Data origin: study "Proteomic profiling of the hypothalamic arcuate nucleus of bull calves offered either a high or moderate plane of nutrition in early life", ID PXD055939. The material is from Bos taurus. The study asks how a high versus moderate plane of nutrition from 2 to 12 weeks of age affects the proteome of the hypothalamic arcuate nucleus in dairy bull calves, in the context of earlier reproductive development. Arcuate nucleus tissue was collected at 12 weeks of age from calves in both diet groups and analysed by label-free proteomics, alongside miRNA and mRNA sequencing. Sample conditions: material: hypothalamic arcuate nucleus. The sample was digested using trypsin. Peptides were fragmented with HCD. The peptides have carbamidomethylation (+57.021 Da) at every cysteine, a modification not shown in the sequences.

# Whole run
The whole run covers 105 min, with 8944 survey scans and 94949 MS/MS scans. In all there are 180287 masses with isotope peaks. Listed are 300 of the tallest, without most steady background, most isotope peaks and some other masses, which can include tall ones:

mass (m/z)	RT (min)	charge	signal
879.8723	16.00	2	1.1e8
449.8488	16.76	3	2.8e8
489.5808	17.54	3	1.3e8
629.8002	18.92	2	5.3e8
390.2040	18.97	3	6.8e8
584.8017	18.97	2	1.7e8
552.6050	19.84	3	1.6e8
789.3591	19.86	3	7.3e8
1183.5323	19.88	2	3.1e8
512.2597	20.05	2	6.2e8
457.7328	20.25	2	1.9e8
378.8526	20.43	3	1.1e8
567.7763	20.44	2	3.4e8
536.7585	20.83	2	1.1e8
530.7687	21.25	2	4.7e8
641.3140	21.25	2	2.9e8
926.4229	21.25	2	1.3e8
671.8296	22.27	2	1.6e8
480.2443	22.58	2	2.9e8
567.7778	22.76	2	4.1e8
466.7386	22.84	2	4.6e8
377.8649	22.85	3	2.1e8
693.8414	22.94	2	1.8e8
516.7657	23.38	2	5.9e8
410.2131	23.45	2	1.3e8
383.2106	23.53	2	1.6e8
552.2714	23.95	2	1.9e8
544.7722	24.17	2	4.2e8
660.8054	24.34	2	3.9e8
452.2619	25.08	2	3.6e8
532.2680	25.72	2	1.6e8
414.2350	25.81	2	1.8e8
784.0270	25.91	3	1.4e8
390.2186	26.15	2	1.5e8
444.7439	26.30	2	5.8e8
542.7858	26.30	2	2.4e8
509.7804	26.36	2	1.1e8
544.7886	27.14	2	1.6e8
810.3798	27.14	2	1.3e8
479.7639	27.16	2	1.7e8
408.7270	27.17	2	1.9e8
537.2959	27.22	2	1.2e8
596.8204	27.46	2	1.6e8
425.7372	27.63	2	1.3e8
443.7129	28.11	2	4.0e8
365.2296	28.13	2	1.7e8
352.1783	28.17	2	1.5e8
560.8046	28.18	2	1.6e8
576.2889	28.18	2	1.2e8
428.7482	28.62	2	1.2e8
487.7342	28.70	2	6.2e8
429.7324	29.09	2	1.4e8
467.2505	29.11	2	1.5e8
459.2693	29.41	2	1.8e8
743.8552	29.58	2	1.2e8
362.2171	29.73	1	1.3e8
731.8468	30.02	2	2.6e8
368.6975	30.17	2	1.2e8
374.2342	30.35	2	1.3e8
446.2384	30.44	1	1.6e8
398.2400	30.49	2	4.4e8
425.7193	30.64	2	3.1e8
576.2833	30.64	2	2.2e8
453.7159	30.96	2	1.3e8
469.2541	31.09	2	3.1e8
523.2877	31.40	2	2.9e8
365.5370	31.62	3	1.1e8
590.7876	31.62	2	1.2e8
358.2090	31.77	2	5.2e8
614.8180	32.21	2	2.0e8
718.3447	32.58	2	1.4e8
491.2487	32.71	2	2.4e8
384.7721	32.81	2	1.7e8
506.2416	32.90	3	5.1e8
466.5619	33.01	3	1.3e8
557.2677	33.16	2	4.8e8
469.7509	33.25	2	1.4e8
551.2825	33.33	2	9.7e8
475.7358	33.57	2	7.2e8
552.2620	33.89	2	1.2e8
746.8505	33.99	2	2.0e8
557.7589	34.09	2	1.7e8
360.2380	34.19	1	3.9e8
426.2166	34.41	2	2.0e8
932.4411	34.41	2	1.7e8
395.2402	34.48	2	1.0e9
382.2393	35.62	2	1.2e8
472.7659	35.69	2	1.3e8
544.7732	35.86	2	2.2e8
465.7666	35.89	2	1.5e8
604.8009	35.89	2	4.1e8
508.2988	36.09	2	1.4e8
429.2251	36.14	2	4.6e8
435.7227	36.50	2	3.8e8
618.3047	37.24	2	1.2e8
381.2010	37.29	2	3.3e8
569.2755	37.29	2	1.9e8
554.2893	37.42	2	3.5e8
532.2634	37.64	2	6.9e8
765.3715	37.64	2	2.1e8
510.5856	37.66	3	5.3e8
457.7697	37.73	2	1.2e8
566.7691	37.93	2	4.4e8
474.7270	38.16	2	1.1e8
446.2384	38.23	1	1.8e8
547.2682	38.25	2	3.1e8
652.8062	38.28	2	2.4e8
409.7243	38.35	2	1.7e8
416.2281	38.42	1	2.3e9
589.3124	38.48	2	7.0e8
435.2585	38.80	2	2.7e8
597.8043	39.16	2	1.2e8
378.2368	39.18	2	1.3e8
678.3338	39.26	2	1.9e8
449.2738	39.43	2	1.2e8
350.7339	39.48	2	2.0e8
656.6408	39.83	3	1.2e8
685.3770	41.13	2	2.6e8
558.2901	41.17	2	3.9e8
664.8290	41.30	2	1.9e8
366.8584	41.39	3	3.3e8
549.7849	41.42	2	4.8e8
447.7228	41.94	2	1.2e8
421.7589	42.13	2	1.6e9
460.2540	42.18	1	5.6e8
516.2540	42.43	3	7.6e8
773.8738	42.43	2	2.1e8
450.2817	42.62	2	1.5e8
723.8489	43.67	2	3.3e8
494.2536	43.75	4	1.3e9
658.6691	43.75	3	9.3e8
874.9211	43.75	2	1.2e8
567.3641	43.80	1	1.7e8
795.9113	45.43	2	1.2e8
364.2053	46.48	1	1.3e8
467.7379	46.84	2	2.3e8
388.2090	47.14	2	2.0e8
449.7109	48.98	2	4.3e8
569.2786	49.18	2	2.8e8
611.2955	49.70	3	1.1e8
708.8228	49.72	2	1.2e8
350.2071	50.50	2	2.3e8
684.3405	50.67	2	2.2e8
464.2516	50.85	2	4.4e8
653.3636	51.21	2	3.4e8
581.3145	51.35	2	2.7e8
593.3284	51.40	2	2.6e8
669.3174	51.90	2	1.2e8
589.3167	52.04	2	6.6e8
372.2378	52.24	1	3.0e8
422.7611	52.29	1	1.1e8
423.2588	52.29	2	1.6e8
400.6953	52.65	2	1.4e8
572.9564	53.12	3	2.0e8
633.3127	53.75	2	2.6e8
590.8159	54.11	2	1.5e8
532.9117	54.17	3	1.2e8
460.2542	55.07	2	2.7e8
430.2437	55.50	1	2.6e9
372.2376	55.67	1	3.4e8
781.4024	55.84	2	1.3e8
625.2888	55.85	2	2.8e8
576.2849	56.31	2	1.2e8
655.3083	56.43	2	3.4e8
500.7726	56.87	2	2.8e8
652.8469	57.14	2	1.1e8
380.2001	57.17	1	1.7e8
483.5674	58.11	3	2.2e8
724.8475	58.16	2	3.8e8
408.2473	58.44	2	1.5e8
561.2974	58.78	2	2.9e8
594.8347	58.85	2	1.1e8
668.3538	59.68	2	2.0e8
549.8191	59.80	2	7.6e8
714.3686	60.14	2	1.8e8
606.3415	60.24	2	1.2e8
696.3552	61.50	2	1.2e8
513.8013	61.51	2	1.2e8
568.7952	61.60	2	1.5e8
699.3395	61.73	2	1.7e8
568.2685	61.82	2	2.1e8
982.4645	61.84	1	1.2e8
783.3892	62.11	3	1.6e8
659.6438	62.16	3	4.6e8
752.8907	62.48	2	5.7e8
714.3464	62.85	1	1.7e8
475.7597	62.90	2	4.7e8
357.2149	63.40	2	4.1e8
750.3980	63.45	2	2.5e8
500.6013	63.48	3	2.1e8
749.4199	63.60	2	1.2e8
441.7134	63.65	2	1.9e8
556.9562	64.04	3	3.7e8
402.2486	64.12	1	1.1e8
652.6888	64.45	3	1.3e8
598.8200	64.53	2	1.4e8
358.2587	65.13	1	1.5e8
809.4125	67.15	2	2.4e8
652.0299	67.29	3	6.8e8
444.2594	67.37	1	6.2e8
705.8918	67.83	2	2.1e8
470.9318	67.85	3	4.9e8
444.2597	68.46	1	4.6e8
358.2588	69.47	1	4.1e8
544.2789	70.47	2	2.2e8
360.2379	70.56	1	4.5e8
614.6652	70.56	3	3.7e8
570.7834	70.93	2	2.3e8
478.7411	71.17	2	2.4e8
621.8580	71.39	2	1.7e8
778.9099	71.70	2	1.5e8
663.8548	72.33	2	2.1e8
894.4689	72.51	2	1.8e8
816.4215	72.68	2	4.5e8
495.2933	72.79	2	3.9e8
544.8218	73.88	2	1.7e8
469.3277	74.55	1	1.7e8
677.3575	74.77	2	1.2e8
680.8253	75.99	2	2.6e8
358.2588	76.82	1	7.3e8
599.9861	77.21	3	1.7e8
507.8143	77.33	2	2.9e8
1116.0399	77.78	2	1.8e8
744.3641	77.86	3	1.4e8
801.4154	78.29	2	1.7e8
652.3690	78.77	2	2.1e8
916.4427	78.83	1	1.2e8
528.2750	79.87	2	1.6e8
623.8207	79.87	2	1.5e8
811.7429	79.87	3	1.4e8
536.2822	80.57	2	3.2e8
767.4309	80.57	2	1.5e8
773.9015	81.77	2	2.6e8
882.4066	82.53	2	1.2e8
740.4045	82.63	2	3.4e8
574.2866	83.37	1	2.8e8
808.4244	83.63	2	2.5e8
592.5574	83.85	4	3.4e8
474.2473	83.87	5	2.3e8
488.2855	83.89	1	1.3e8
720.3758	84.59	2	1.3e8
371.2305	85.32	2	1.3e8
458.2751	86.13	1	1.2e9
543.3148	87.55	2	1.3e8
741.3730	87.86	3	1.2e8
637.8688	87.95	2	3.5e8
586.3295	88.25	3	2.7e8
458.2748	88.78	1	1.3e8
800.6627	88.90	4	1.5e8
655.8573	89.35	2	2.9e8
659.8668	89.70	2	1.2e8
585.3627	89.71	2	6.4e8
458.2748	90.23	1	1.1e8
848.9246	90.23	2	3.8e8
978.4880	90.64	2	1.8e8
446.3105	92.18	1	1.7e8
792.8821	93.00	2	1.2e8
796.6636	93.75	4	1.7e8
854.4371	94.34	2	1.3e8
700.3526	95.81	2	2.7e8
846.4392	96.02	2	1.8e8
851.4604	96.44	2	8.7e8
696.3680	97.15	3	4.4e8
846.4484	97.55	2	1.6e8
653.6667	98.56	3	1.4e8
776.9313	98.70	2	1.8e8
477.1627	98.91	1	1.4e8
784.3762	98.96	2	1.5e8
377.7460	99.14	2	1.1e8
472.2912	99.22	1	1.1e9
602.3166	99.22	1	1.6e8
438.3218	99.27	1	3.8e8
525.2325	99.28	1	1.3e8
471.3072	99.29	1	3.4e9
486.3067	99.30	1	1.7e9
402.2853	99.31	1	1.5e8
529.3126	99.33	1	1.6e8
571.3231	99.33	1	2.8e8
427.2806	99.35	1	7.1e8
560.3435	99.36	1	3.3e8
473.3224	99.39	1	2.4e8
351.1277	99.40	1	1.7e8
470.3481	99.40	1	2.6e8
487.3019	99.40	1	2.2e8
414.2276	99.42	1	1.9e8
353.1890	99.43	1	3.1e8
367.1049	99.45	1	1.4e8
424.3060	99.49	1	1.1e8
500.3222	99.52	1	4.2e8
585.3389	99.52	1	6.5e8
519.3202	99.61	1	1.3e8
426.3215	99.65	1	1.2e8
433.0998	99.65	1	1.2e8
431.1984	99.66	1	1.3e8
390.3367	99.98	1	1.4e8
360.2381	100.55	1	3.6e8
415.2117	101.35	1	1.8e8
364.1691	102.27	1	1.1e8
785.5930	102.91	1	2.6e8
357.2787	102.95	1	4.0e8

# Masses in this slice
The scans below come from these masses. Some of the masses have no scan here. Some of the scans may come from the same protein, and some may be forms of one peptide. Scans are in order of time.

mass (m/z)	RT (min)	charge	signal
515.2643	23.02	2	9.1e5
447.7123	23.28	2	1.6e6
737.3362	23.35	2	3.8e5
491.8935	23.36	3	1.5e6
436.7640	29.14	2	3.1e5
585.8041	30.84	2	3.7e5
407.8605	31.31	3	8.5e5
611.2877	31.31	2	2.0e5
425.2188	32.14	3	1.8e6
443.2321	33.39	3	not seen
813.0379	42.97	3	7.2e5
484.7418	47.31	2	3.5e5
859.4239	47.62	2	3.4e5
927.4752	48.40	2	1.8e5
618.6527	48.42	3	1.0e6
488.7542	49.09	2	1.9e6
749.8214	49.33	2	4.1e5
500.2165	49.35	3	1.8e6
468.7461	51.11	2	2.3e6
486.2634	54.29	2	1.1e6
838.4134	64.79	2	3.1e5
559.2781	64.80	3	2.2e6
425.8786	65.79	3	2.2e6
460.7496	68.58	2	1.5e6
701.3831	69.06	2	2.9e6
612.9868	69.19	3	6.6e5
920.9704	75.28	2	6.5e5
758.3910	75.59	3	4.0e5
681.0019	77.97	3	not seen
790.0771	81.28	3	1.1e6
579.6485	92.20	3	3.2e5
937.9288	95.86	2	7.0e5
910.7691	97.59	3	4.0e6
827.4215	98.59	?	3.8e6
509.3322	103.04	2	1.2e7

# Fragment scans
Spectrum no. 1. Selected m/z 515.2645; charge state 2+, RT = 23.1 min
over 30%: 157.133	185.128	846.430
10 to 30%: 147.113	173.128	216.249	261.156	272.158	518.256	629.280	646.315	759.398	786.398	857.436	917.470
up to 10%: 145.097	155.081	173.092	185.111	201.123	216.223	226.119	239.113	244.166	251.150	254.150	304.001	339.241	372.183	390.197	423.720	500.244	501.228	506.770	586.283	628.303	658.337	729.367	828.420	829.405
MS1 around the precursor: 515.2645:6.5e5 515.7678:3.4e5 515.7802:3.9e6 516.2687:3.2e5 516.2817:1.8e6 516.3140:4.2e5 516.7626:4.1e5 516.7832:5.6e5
Explained peaks: 145.097 is a2, 147.113 is y1, 155.081 is b2-H2O, 173.092 is b2, 226.119 is b3-H2O, 244.166 is y2, 372.183 is b5, 501.228 is b6, 658.337 is y6, 729.367 is y7, 786.398 is y8, 857.436 is y9
Candidate sequences:
1. ATAGAEADVPK (confident, 99%)
Protein: MICAL-like protein 1 (MICALL1, E1BBG2)
Looks chimeric with: LASLQQENK (2+, m/z 515.78): 185.128 is b2, 261.156 is y2, 272.158 is b3, 390.197 is y3, 518.256 is y4, 646.315 is y5, 759.398 is y6, 846.430 is y7, 917.470 is y8

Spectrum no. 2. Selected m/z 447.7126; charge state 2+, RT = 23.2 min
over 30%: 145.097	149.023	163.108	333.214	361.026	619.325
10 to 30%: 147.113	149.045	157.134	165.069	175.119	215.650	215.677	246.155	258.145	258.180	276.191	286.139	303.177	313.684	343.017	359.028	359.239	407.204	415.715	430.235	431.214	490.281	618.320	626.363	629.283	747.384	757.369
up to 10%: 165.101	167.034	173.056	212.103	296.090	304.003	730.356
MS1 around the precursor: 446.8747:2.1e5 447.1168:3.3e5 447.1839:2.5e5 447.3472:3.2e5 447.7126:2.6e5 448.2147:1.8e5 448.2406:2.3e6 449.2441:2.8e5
Explained peaks: 175.119 is y1, 212.103 is b2-CH4SO, 246.155 is y2, 359.239 is y3, 415.715 is parent-CH4SO²⁺, 490.281 is y4, 619.325 is y5, 730.356 is y6-NH3, 747.384 is y6
Candidate sequences:
1. M(ox)QEMIAR (fairly confident, 90%)
Protein: Septin-2 (SEPTIN2, Q2NKY7)

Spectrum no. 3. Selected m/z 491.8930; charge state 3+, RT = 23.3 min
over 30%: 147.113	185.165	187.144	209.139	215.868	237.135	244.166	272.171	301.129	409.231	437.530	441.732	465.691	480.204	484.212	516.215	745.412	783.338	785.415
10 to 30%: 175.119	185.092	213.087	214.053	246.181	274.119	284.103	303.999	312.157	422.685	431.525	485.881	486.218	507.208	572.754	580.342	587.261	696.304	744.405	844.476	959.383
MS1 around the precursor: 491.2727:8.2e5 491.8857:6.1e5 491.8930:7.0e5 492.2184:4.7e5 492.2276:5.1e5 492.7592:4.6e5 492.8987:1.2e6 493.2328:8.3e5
Explained peaks: 175.119 is y1, 213.087 is b2-H2O, 272.171 is y2, 312.157 is b3-H2O, 409.231 is y3, 465.691 is y8²⁺, 484.212 is y9-CH4SO²⁺, 486.218 is parent-NH3³⁺, 507.208 is y9-H2O²⁺, 516.215 is y9²⁺, 572.754 is y10²⁺, 696.304 is y6, 783.338 is y7
Candidate sequences:
1. ETVITM(ox)SGDDHPR (confident, 99%)
Protein: Prolow-density lipoprotein receptor-related protein 1 (LRP1, E1BGJ0)

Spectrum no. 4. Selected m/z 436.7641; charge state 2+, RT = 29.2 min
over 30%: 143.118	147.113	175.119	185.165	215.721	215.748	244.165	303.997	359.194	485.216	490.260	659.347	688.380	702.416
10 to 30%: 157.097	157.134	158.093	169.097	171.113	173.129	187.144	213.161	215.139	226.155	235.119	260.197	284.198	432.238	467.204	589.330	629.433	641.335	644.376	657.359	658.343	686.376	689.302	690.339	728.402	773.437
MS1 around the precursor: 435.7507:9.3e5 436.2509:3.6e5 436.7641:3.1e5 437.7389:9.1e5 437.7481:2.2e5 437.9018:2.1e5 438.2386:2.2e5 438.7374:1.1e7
Explained peaks: 143.118 is a2, 147.113 is y1, 171.113 is b2, 284.198 is b3, 490.260 is y5, 589.330 is y6, 702.416 is y7
Candidate sequences:
1. VALVTGANK (confident, 99%)
Protein: Carbonyl reductase [NADPH] 1 (CBR1, Q3SZD7)

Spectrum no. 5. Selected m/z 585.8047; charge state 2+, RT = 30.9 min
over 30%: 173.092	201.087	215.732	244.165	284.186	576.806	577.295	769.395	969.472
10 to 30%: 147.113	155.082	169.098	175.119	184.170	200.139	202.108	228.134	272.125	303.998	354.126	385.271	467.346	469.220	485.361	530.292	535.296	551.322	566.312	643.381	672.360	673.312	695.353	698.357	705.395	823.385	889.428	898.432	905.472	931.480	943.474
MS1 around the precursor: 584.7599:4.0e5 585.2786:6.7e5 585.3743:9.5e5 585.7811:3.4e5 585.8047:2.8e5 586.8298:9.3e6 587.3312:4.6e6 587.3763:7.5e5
Explained peaks: 175.119 is y1, 200.139 is a2, 228.134 is b2, 535.296 is y5, 577.295 is parent-NH3²⁺, 672.360 is y6, 943.474 is y9
Candidate sequences:
1. QVAAEHGFGVR (fairly confident, 90%)
Protein: Neuroendocrine convertase 2 (PCSK2, Q9GLR0)

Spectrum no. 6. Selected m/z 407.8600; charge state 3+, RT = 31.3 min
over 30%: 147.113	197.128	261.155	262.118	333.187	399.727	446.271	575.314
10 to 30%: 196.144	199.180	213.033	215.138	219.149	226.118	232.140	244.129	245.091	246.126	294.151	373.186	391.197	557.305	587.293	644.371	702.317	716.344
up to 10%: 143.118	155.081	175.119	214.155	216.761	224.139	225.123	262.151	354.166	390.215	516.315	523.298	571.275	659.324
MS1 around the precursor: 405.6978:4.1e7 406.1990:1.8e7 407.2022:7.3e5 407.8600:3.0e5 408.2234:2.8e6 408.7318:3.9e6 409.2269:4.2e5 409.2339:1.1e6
Explained peaks: 175.119 is y1, 219.149 is a2, 262.151 is y2, 702.317 is y6
Candidate sequences:
1. FVCISDTHSR (fairly confident, 90%)
Protein: Metallophosphoesterase MPPED2 (MPPED2, A5PJ77)

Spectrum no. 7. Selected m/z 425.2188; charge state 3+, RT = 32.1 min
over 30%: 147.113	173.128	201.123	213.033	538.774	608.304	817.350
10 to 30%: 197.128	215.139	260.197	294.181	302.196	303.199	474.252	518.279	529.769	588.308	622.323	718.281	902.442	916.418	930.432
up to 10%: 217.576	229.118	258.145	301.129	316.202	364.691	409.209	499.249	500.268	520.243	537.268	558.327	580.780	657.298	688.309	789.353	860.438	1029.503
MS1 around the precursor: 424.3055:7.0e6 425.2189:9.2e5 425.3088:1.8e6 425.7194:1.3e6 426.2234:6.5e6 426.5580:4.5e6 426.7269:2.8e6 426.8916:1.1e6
Explained peaks: 147.113 is y1, 258.145 is y2-H2O, 364.691 is y6-H2O²⁺, 499.249 is y8²⁺, 500.268 is y4-H2O, 518.279 is y4, 580.780 is y9²⁺, 657.298 is b5, 860.438 is y7
Candidate sequences:
1. LYHNEVEIEK (fairly confident, 90%)
Protein: Structural maintenance of chromosomes protein 1A (SMC1A, O97593)

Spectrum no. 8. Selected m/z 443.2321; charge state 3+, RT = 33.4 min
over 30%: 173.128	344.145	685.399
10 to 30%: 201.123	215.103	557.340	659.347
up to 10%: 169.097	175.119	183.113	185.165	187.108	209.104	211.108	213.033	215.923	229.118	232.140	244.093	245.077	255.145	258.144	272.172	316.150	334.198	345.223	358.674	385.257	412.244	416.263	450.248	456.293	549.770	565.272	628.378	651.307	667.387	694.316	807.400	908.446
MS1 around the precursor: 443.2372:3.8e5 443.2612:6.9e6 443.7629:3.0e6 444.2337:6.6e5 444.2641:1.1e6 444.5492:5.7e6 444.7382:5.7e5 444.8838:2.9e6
Explained peaks: 175.119 is y1, 201.123 is a2, 211.108 is b2-H2O, 229.118 is b2, 232.140 is y2
Candidate sequences:
1. IDAM(ox)DVHVKAGR (tentative, 45%)
2. another sequence or form (tentative, 55%)
Protein: Prolow-density lipoprotein receptor-related protein 1 (LRP1, E1BGJ0), if the peptide is right
Looks chimeric with: TVGATALPR (2+, m/z 443.26): 258.144 is b3, 272.172 is y2, 385.257 is y3, 456.293 is y4, 557.340 is y5, 628.378 is y6, 685.399 is y7

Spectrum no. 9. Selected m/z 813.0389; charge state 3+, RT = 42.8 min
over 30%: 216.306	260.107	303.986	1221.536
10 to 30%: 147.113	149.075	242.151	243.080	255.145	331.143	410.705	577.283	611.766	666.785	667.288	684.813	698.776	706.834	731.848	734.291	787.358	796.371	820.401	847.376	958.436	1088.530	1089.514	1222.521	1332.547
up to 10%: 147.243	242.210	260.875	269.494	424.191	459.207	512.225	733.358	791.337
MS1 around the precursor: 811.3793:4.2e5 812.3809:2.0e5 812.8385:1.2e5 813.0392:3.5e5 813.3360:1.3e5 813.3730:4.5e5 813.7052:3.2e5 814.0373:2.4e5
Explained peaks: 242.151 is internal QL, 243.080 is b2-NH3, 255.145 is y2, 260.107 is b2, 331.143 is b3, 410.705 is y8²⁺, 459.207 is b4, 577.283 is y5, 666.785 is y14-NH3²⁺, 667.288 is y14-NH3²⁺ isotope, 731.848 is y15²⁺, 734.291 is b6, 787.358 is y16-NH3²⁺, 820.401 is y8, 847.376 is b7, 1088.530 is b9, 1089.514 is y21²⁺, 1221.536 is y13, 1332.547 is y14-NH3
Candidate sequences:
1. MQAQM(ox)QLQLQGGDGDSGVHGQHV (confident, 99%)
Protein: Septin-2 (SEPTIN2, Q2NKY7)

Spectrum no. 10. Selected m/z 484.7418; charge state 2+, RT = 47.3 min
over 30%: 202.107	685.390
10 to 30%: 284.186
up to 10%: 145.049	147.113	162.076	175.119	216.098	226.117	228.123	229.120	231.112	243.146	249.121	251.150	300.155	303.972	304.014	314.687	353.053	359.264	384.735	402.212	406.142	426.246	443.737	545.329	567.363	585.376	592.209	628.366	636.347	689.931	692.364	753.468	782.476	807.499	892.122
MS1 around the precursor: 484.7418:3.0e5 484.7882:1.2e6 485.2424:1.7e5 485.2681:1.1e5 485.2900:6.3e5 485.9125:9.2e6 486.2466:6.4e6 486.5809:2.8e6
Explained peaks: 147.113 is y1, 249.121 is a2, 359.264 is y3, 406.142 is b3-H2O, 545.329 is y5, 592.209 is b5-H2O, 628.366 is y6-CH4SO, 692.364 is y6
Candidate sequences:
1. EFM(ox)ADLVK (fairly confident, 90%)
Protein: Metallophosphoesterase MPPED2 (MPPED2, A5PJ77)

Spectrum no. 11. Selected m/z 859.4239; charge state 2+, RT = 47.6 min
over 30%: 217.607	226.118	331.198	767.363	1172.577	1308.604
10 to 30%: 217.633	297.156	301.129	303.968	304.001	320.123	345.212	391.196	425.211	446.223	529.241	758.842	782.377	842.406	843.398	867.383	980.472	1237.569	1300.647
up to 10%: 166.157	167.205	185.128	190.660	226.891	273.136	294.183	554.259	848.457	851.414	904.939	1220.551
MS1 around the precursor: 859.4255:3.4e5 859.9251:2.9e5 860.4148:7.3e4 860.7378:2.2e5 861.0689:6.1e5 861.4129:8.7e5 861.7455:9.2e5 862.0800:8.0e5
Explained peaks: 185.128 is b2, 294.183 is y2, 297.156 is internal APQ, 425.211 is internal PQAQ, 554.259 is internal PQAQE, 758.842 is y13-NH3²⁺, 767.363 is y13²⁺, 867.383 is y7, 980.472 is y8, 1220.551 is y10-NH3, 1237.569 is y10, 1308.604 is y11
Candidate sequences:
1. LAPQAQEIDQSNEFK (fairly confident, 90%)
Protein: Isovaleryl-CoA dehydrogenase, mitochondrial (IVD, Q3SZI8)

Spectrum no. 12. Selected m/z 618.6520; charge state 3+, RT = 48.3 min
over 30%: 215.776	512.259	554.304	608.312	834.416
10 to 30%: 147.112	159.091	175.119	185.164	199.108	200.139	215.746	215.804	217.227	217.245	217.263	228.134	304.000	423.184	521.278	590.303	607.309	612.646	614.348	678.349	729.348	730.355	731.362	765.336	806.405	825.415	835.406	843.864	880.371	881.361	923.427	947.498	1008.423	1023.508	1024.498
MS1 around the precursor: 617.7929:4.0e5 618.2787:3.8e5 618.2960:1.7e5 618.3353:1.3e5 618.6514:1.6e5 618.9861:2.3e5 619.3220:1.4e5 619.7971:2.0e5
Explained peaks: 147.112 is y1, 423.184 is y3, 521.278 is b5, 590.303 is b6-H2O, 607.309 is y5, 608.312 is b6, 612.646 is parent-H2O³⁺, 614.348 is y6-CH4SO, 678.349 is y6, 806.405 is y7, 834.416 is b8, 947.498 is b9
Candidate sequences:
1. HLQAASPELTQAAIM(ox)EK (confident, 99%)
Protein: a variant or close relative of Aromatic-L-amino-acid decarboxylase (DDC, P27718)

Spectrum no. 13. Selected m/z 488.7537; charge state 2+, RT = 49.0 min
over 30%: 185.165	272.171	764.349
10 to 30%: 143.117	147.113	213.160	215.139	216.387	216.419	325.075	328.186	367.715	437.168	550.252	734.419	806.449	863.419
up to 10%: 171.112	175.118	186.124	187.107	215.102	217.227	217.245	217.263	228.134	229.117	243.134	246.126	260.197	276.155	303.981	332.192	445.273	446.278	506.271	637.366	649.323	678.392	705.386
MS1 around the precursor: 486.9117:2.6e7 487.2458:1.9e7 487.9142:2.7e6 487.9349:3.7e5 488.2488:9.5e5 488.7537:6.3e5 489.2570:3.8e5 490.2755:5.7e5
Explained peaks: 147.113 is y1, 185.165 is a2, 213.160 is b2, 276.155 is y2, 328.186 is b3, 649.323 is y5, 764.349 is y6, 863.419 is y7
Candidate sequences:
1. IVDELMEK (confident, 98%)
Protein: a variant or close relative of Structural maintenance of chromosomes protein 1A (SMC1A, O97593)

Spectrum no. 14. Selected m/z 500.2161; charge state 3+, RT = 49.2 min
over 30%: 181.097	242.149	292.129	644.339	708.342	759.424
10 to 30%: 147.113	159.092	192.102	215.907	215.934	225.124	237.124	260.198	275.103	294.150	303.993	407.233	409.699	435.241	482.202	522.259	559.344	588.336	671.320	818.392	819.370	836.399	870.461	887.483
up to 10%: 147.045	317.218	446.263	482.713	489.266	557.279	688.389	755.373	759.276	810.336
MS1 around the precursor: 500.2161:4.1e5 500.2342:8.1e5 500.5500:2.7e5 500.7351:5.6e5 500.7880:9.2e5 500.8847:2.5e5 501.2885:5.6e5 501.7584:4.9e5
Explained peaks: 159.092 is Imm-W, 237.124 is a2, 409.699 is y7²⁺, 557.279 is y5, 671.320 is y6, 818.392 is y7
Candidate sequences:
1. YTDDWFNSHGTR (fairly confident, 90%)
Protein: a variant or close relative of Neuroendocrine convertase 2 (PCSK2, Q9GLR0)
Looks chimeric with: LQAEIEGLK (2+, m/z 500.79): 147.113 is y1, 242.149 is b2, 260.198 is y2, 317.218 is y3, 446.263 is y4, 559.344 is y5, 688.389 is y6, 759.424 is y7, 887.483 is y8

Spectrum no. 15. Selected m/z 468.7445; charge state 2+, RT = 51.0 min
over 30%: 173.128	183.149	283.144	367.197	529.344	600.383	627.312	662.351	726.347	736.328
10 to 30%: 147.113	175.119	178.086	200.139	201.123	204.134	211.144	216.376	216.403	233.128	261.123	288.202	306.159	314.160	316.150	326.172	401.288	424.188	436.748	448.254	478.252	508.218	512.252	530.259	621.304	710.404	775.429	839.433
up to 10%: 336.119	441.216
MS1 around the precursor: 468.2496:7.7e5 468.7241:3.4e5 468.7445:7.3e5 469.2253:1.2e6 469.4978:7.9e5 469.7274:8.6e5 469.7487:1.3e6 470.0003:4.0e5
Explained peaks: 147.113 is y1, 183.149 is a2, 211.144 is b2, 326.172 is b3, 424.188 is y3-NH3, 436.748 is parent-CH4SO²⁺, 441.216 is y3, 448.254 is y4-CH4SO, 512.252 is y4, 662.351 is y6-CH4SO, 726.347 is y6, 775.429 is y7-CH4SO, 839.433 is y7
Candidate sequences:
1. PLDVAFM(ox)K (fairly confident, 90%)
Protein: Septin-2 (SEPTIN2, Q2NKY7)

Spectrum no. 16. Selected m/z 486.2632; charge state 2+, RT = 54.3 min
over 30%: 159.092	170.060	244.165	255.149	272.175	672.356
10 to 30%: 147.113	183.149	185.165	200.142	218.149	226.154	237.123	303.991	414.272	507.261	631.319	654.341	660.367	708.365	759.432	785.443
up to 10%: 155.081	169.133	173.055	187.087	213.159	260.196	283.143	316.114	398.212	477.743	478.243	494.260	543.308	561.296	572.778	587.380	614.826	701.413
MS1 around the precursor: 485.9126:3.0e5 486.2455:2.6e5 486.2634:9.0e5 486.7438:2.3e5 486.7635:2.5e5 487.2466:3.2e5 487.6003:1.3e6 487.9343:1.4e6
Explained peaks: 147.113 is y1, 159.092 is Imm-W, 226.154 is y2-H2O, 244.165 is y2, 272.175 is a2, 316.114 is internal EEG, 414.272 is y4, 543.308 is y5, 654.341 is y6-H2O, 672.356 is y6, 785.443 is y7
Candidate sequences:
1. WIEEGIPK (confident, 99%)
Protein: Guanine nucleotide-binding protein G(I)/G(S)/G(O) subunit gamma-13 (GNG13, E1B8Q3)

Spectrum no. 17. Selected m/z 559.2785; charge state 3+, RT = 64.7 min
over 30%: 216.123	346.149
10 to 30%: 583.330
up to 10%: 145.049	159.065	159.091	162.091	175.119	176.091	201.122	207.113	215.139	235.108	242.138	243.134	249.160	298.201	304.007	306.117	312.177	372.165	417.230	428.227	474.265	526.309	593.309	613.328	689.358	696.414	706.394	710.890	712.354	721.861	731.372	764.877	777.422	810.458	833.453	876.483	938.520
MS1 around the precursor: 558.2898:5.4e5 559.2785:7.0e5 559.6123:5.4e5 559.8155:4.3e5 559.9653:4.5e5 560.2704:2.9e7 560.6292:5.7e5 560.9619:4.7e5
Explained peaks: 159.091 is Imm-W, 175.119 is y1, 207.113 is a2, 235.108 is b2, 312.177 is y2, 526.309 is y4, 583.330 is y5, 613.328 is y10²⁺, 696.414 is y6, 712.354 is y12-H2O²⁺, 764.877 is y13²⁺, 810.458 is y7, 938.520 is y8
Candidate sequences:
1. FSSETWQNLGTLHR (confident, 99%)
Protein: Putative protein-lysine deacylase ABHD14B (ABHD14B, A7YY28)

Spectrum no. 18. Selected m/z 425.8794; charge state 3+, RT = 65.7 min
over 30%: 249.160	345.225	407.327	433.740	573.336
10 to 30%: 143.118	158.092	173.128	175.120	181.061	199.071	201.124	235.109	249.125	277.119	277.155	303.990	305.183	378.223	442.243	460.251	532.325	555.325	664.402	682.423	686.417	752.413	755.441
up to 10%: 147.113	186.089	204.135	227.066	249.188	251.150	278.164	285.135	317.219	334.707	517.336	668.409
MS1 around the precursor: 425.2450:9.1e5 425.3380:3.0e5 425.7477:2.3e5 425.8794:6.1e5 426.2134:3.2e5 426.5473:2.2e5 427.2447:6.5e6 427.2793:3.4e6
Explained peaks: 147.113 is y1, 201.124 is y2-NH3, 227.066 is b2-H2O, 278.164 is y5²⁺, 305.183 is y3, 334.707 is y6²⁺, 378.223 is y7²⁺, 433.740 is y8-H2O²⁺, 442.243 is y4, 555.325 is y5, 668.409 is y6, 755.441 is y7
Candidate sequences:
1. EDFESLLHSAK (confident, 99%)
Protein: SLC3A2 protein (SLC3A2, Q08DL0)
Looks chimeric with: YLLDIGR (2+, m/z 425.25): 175.120 is y1, 277.155 is b2, 345.225 is y3, 460.251 is y4, 573.336 is y5, 686.417 is y6

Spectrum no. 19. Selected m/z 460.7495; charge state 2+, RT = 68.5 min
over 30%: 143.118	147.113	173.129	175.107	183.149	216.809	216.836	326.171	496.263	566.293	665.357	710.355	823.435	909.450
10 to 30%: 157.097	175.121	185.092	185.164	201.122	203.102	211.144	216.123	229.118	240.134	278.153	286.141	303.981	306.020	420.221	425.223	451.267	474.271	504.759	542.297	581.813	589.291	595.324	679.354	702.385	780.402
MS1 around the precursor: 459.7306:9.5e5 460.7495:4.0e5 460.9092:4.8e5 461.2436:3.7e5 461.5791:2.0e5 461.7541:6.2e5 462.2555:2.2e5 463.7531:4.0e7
Against scan 15, this peptide measures about 15.99 Da lighter. Shared peaks include that scan's b2, b3 and y1. Shifted by that mass: scan 15's y3 to 425.223, y4 to 496.263, y6 to 710.355, y7 to 823.435.
Explained peaks: 147.113 is y1, 183.149 is a2, 211.144 is b2, 278.153 is y2, 286.141 is internal DVA, 326.171 is b3, 425.223 is y3, 496.263 is y4, 595.324 is y5, 710.355 is y6, 823.435 is y7
Candidate sequences:
1. PLDVAFMK (confident, 99%)
Protein: Septin-2 (SEPTIN2, Q2NKY7)

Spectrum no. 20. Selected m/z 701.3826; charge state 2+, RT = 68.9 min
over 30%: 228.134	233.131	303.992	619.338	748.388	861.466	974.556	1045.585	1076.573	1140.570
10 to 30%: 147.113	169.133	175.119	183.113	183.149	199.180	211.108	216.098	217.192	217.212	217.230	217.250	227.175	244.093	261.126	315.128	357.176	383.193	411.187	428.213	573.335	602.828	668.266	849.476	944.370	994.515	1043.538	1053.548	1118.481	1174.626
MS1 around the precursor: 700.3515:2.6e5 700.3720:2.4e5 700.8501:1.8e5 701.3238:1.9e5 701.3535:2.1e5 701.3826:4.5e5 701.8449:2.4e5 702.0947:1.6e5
Explained peaks: 147.113 is y1, 199.180 is internal LL-CO, 211.108 is b2-NH3, 216.098 is internal NE-CO, 227.175 is internal LL, 228.134 is b2, 244.093 is internal NE, 315.128 is internal NEA, 357.176 is b3, 411.187 is b4-NH3, 428.213 is b4, 619.338 is y6, 748.388 is y7, 861.466 is y8, 974.556 is y9, 1045.585 is y10, 1174.626 is y11
Candidate sequences:
1. LNEALLESINSAK (confident, 99%)
Protein: Aromatic-L-amino-acid decarboxylase (DDC, P27718)

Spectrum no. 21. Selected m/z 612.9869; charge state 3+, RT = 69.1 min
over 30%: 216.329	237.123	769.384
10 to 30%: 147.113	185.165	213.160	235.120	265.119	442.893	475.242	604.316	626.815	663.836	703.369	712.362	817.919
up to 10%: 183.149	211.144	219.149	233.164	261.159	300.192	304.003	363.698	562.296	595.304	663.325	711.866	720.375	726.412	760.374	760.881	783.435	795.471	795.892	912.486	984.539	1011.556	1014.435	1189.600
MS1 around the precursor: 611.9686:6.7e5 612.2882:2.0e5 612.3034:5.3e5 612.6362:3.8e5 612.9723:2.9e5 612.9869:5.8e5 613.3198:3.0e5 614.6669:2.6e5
Explained peaks: 300.192 is y3, 562.296 is b10²⁺, 626.815 is b11²⁺, 663.325 is y13²⁺, 703.369 is b13-NH3²⁺, 711.866 is b13²⁺, 760.374 is b14-H2O²⁺, 760.881 is b14-NH3²⁺, 769.384 is b14²⁺, 817.919 is b15²⁺
Candidate sequences:
1. RELLGRGPEDEIGDPLA (fairly confident, 90%)
Protein: Prolow-density lipoprotein receptor-related protein 1 (LRP1, E1BGJ0)

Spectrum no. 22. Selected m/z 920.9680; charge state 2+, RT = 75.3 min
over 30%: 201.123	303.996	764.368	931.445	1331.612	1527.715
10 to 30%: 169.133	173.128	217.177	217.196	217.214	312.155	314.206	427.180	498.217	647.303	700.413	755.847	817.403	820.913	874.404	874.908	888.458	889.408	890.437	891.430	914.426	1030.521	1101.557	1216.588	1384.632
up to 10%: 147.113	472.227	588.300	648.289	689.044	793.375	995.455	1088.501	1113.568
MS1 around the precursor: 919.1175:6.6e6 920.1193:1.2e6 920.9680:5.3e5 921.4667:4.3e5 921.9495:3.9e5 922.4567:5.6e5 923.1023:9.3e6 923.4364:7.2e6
Explained peaks: 147.113 is y1, 173.128 is a2, 201.123 is b2, 312.155 is internal PVD, 314.206 is b3, 427.180 is internal PVDD, 498.217 is internal PVDDA, 647.303 is y5, 755.847 is y14-NH3²⁺, 764.368 is y14²⁺, 817.403 is y7, 820.913 is y15²⁺, 914.426 is y8-NH3, 931.445 is y8, 1030.521 is y9, 1101.557 is y10, 1216.588 is y11, 1331.612 is y12, 1527.715 is y14
Candidate sequences:
1. SLLPVDDAVNGLNEEQK (confident, 99%)
Protein: Isovaleryl-CoA dehydrogenase, mitochondrial (IVD, Q3SZI8)

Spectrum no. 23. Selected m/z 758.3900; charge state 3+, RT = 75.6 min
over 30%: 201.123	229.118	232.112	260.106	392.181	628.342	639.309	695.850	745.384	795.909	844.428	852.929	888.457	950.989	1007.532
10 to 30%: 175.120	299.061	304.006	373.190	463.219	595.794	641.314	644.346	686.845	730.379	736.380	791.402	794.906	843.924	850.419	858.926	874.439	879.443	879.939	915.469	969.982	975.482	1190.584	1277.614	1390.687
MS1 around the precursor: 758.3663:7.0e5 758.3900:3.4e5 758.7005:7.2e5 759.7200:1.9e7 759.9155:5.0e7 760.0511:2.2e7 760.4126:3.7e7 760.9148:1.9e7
Explained peaks: 175.120 is y1, 232.112 is a2, 260.106 is b2, 373.190 is b3, 644.346 is y12²⁺, 730.379 is y14²⁺, 794.906 is y15²⁺, 850.419 is y16-NH3²⁺, 858.926 is y16²⁺, 915.469 is y17²⁺, 950.989 is y18²⁺, 1007.532 is y19²⁺
Candidate sequences:
1. CVIALQEGDVDTLDRTAGAIR (fairly confident, 90%)
Protein: Catenin alpha-2 (CTNNA2, G3N2U8)

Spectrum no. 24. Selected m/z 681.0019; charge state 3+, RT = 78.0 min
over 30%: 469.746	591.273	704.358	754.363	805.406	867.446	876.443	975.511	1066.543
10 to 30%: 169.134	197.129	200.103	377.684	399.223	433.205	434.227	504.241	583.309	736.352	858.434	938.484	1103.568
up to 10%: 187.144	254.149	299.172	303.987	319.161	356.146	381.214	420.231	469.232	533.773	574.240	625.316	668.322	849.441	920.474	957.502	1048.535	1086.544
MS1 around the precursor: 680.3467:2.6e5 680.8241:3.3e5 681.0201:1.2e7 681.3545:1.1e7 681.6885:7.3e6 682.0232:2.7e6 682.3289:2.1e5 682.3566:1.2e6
Explained peaks: 434.227 is b7²⁺, 469.232 is y4-H2O, 583.309 is b5, 849.441 is b7-H2O, 858.434 is y8, 867.446 is b7
Candidate sequences:
1. TVPERFHCVGGSVQNPEK (tentative, 60%)
2. another sequence or form (tentative, 40%)
Protein: Neuroendocrine convertase 2 (PCSK2, Q9GLR0), if the peptide is right

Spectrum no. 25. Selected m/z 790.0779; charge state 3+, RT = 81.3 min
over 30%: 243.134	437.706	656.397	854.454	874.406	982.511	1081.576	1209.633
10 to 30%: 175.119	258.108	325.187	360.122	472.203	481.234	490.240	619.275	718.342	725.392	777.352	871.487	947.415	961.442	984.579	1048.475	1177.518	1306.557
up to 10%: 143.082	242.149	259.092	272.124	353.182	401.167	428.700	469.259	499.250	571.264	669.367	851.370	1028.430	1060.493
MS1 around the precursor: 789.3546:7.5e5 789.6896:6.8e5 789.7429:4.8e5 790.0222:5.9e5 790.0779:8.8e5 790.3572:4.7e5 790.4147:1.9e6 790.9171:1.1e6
Explained peaks: 175.119 is y1, 242.149 is internal GAI, 258.108 is internal EGA, 469.259 is y3, 571.264 is b11-NH3²⁺, 669.367 is y5, 854.454 is y7, 982.511 is y8, 1028.430 is b10-NH3, 1081.576 is y9, 1209.633 is y10
Candidate sequences:
1. M(ox)AGVEQREGAIQVQGQSLFFR at M+1 (fairly confident, 90%)
Protein: Putative protein-lysine deacylase ABHD14B (ABHD14B, A7YY28)

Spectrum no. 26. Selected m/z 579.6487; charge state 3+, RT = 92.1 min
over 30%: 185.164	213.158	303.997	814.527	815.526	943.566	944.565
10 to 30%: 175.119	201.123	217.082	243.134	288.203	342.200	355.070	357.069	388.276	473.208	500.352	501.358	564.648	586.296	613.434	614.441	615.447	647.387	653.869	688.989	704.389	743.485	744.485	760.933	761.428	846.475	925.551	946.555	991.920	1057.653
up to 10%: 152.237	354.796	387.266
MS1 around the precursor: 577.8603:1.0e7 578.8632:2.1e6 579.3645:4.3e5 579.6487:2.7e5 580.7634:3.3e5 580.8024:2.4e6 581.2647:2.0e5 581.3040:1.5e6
Explained peaks: 175.119 is y1, 217.082 is b2, 288.203 is y2, 647.387 is y5, 653.869 is y11²⁺, 704.389 is y12²⁺, 760.933 is y13²⁺
Candidate sequences:
1. TDLTGAFRLDPVYLR (fairly confident, 90%)
Protein: Aromatic-L-amino-acid decarboxylase (DDC, P27718)

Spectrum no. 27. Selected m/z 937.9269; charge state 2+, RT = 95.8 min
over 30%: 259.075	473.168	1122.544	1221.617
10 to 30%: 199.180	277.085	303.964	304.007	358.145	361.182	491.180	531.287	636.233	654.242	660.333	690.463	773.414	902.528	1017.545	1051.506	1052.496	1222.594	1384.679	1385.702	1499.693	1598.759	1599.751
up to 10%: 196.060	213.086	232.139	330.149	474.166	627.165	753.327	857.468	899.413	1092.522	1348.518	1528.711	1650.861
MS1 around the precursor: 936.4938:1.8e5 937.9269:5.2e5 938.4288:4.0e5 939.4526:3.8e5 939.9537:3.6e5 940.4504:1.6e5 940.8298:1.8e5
Explained peaks: 213.086 is b2-CH4SO, 232.139 is y2, 259.075 is b2-H2O, 277.085 is b2, 358.145 is b3-H2O, 361.182 is y3, 473.168 is b4-H2O, 491.180 is b4, 531.287 is y5, 636.233 is b5-H2O, 654.242 is b5, 660.333 is y6, 753.327 is b6, 773.414 is y7, 1051.506 is y9, 1122.544 is y10, 1221.617 is y11, 1384.679 is y12, 1499.693 is y13, 1598.759 is y14, 1599.751 is y14 isotope
Candidate sequences:
1. EM(ox)VDYVADYLEGIEGR (confident, 99%)
Protein: Aromatic-L-amino-acid decarboxylase (DDC, P27718)

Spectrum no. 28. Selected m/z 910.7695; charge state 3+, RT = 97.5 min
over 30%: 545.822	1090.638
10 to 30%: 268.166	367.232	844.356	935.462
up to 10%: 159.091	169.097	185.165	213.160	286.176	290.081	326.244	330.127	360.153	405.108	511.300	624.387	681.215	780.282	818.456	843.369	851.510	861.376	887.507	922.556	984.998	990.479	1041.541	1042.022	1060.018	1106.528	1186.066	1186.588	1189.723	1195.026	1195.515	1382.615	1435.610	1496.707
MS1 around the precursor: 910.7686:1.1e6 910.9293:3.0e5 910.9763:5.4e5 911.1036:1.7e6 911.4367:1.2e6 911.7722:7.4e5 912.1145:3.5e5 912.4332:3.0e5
Explained peaks: 169.097 is internal PA, 185.165 is internal LV-CO, 213.160 is internal LV, 268.166 is internal VPA, 290.081 is internal CE, 360.153 is b4, 405.108 is internal EDC, 511.300 is y5, 545.822 is y11²⁺, 624.387 is y6, 843.369 is b8-H2O, 844.356 is b8-NH3, 851.510 is y8, 861.376 is b8, 922.556 is y9, 935.462 is y17²⁺, 984.998 is y18²⁺, 1041.541 is y19²⁺, 1090.638 is y11, 1186.066 is y21²⁺
Candidate sequences:
1. GSNTCELVFEDCEVPAANILGHLGK (fairly confident, 90%)
Protein: Isovaleryl-CoA dehydrogenase, mitochondrial (IVD, Q3SZI8)

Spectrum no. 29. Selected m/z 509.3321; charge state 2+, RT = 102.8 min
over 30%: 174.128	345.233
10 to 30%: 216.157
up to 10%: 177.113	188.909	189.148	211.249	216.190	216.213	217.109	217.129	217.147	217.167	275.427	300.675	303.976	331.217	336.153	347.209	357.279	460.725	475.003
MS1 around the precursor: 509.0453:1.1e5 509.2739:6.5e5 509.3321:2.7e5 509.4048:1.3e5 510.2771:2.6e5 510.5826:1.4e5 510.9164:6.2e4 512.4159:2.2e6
Explained peaks: 331.217 is y2
Candidate sequences:
1. ALYLLLRR (doubtful, 30%)
2. another sequence or form (leaning, 70%)
Protein: Antigen peptide transporter 2 (TAP2, E1BJS0), if the peptide is right

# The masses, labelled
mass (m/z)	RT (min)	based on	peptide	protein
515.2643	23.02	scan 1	ATAGAEADVPK	MICALL1
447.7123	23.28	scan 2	M(ox)QEMIAR	SEPTIN2
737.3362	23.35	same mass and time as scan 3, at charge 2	ETVITM(ox)SGDDHPR	LRP1
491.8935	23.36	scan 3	ETVITM(ox)SGDDHPR	LRP1
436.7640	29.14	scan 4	VALVTGANK	CBR1
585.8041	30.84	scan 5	QVAAEHGFGVR	PCSK2
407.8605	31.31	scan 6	FVCISDTHSR	MPPED2
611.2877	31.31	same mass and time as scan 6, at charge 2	FVCISDTHSR	MPPED2
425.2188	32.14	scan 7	LYHNEVEIEK	SMC1A
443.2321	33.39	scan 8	IDAM(ox)DVHVKAGR (only a guess)	LRP1, if the peptide is right
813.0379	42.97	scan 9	MQAQM(ox)QLQLQGGDGDSGVHGQHV	SEPTIN2
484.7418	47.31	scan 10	EFM(ox)ADLVK	MPPED2
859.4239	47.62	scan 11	LAPQAQEIDQSNEFK	IVD
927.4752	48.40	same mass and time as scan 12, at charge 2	HLQAASPELTQAAIM(ox)EK	a variant or close relative of DDC
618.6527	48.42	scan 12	HLQAASPELTQAAIM(ox)EK	a variant or close relative of DDC
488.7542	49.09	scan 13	IVDELMEK	a variant or close relative of SMC1A
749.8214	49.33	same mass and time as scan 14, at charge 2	YTDDWFNSHGTR	a variant or close relative of PCSK2
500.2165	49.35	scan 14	YTDDWFNSHGTR	a variant or close relative of PCSK2
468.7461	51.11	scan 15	PLDVAFM(ox)K	SEPTIN2
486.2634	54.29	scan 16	WIEEGIPK	GNG13
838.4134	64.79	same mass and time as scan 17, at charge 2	FSSETWQNLGTLHR	ABHD14B
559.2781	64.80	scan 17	FSSETWQNLGTLHR	ABHD14B
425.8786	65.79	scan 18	EDFESLLHSAK	SLC3A2
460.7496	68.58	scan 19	PLDVAFMK	SEPTIN2
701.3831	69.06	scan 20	LNEALLESINSAK	DDC
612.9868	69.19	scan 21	RELLGRGPEDEIGDPLA	LRP1
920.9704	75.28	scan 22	SLLPVDDAVNGLNEEQK	IVD
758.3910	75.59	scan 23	CVIALQEGDVDTLDRTAGAIR	CTNNA2
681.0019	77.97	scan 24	TVPERFHCVGGSVQNPEK (uncertain)	PCSK2, if the peptide is right
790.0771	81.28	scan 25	M(ox)AGVEQREGAIQVQGQSLFFR at M+1	ABHD14B
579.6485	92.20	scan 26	TDLTGAFRLDPVYLR	DDC
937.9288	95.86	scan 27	EM(ox)VDYVADYLEGIEGR	DDC
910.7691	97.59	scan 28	GSNTCELVFEDCEVPAANILGHLGK	IVD
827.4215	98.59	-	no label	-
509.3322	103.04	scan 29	ALYLLLRR (only a guess)	TAP2, if the peptide is right

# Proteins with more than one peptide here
- Scans 2, 9, 15 and 19: 3 peptides of Septin-2 (SEPTIN2, Q2NKY7). These scans cover residues 162-169 and 332-361 of its 361 residues.
- Scans 3 and 21: 2 peptides of Prolow-density lipoprotein receptor-related protein 1 (LRP1, E1BGJ0). These scans cover residues 2323-2335 and 4530-4546 of its 4546 residues. Scan 8 may belong here too.
- Scans 5 and 14: 2 peptides of Neuroendocrine convertase 2 (PCSK2, Q9GLR0) or of its close relatives. Scan 24 may belong here too.
- Scans 6 and 10: 2 peptides of Metallophosphoesterase MPPED2 (MPPED2, A5PJ77). These scans cover residues 60-69 and 125-132 of its 294 residues.
- Scans 7 and 13: 2 peptides of Structural maintenance of chromosomes protein 1A (SMC1A, O97593) or of its close relatives.
- Scans 11, 22 and 28: 3 peptides of Isovaleryl-CoA dehydrogenase, mitochondrial (IVD, Q3SZI8). These scans cover residues 34-50, 64-78 and 250-274 of its 426 residues.
- Scans 12, 20, 26 and 27: 4 peptides of Aromatic-L-amino-acid decarboxylase (DDC, P27718) or of its close relatives.
- Scans 17 and 25: 2 peptides of Putative protein-lysine deacylase ABHD14B (ABHD14B, A7YY28). These scans cover residues 1-21 and 43-56 of its 210 residues.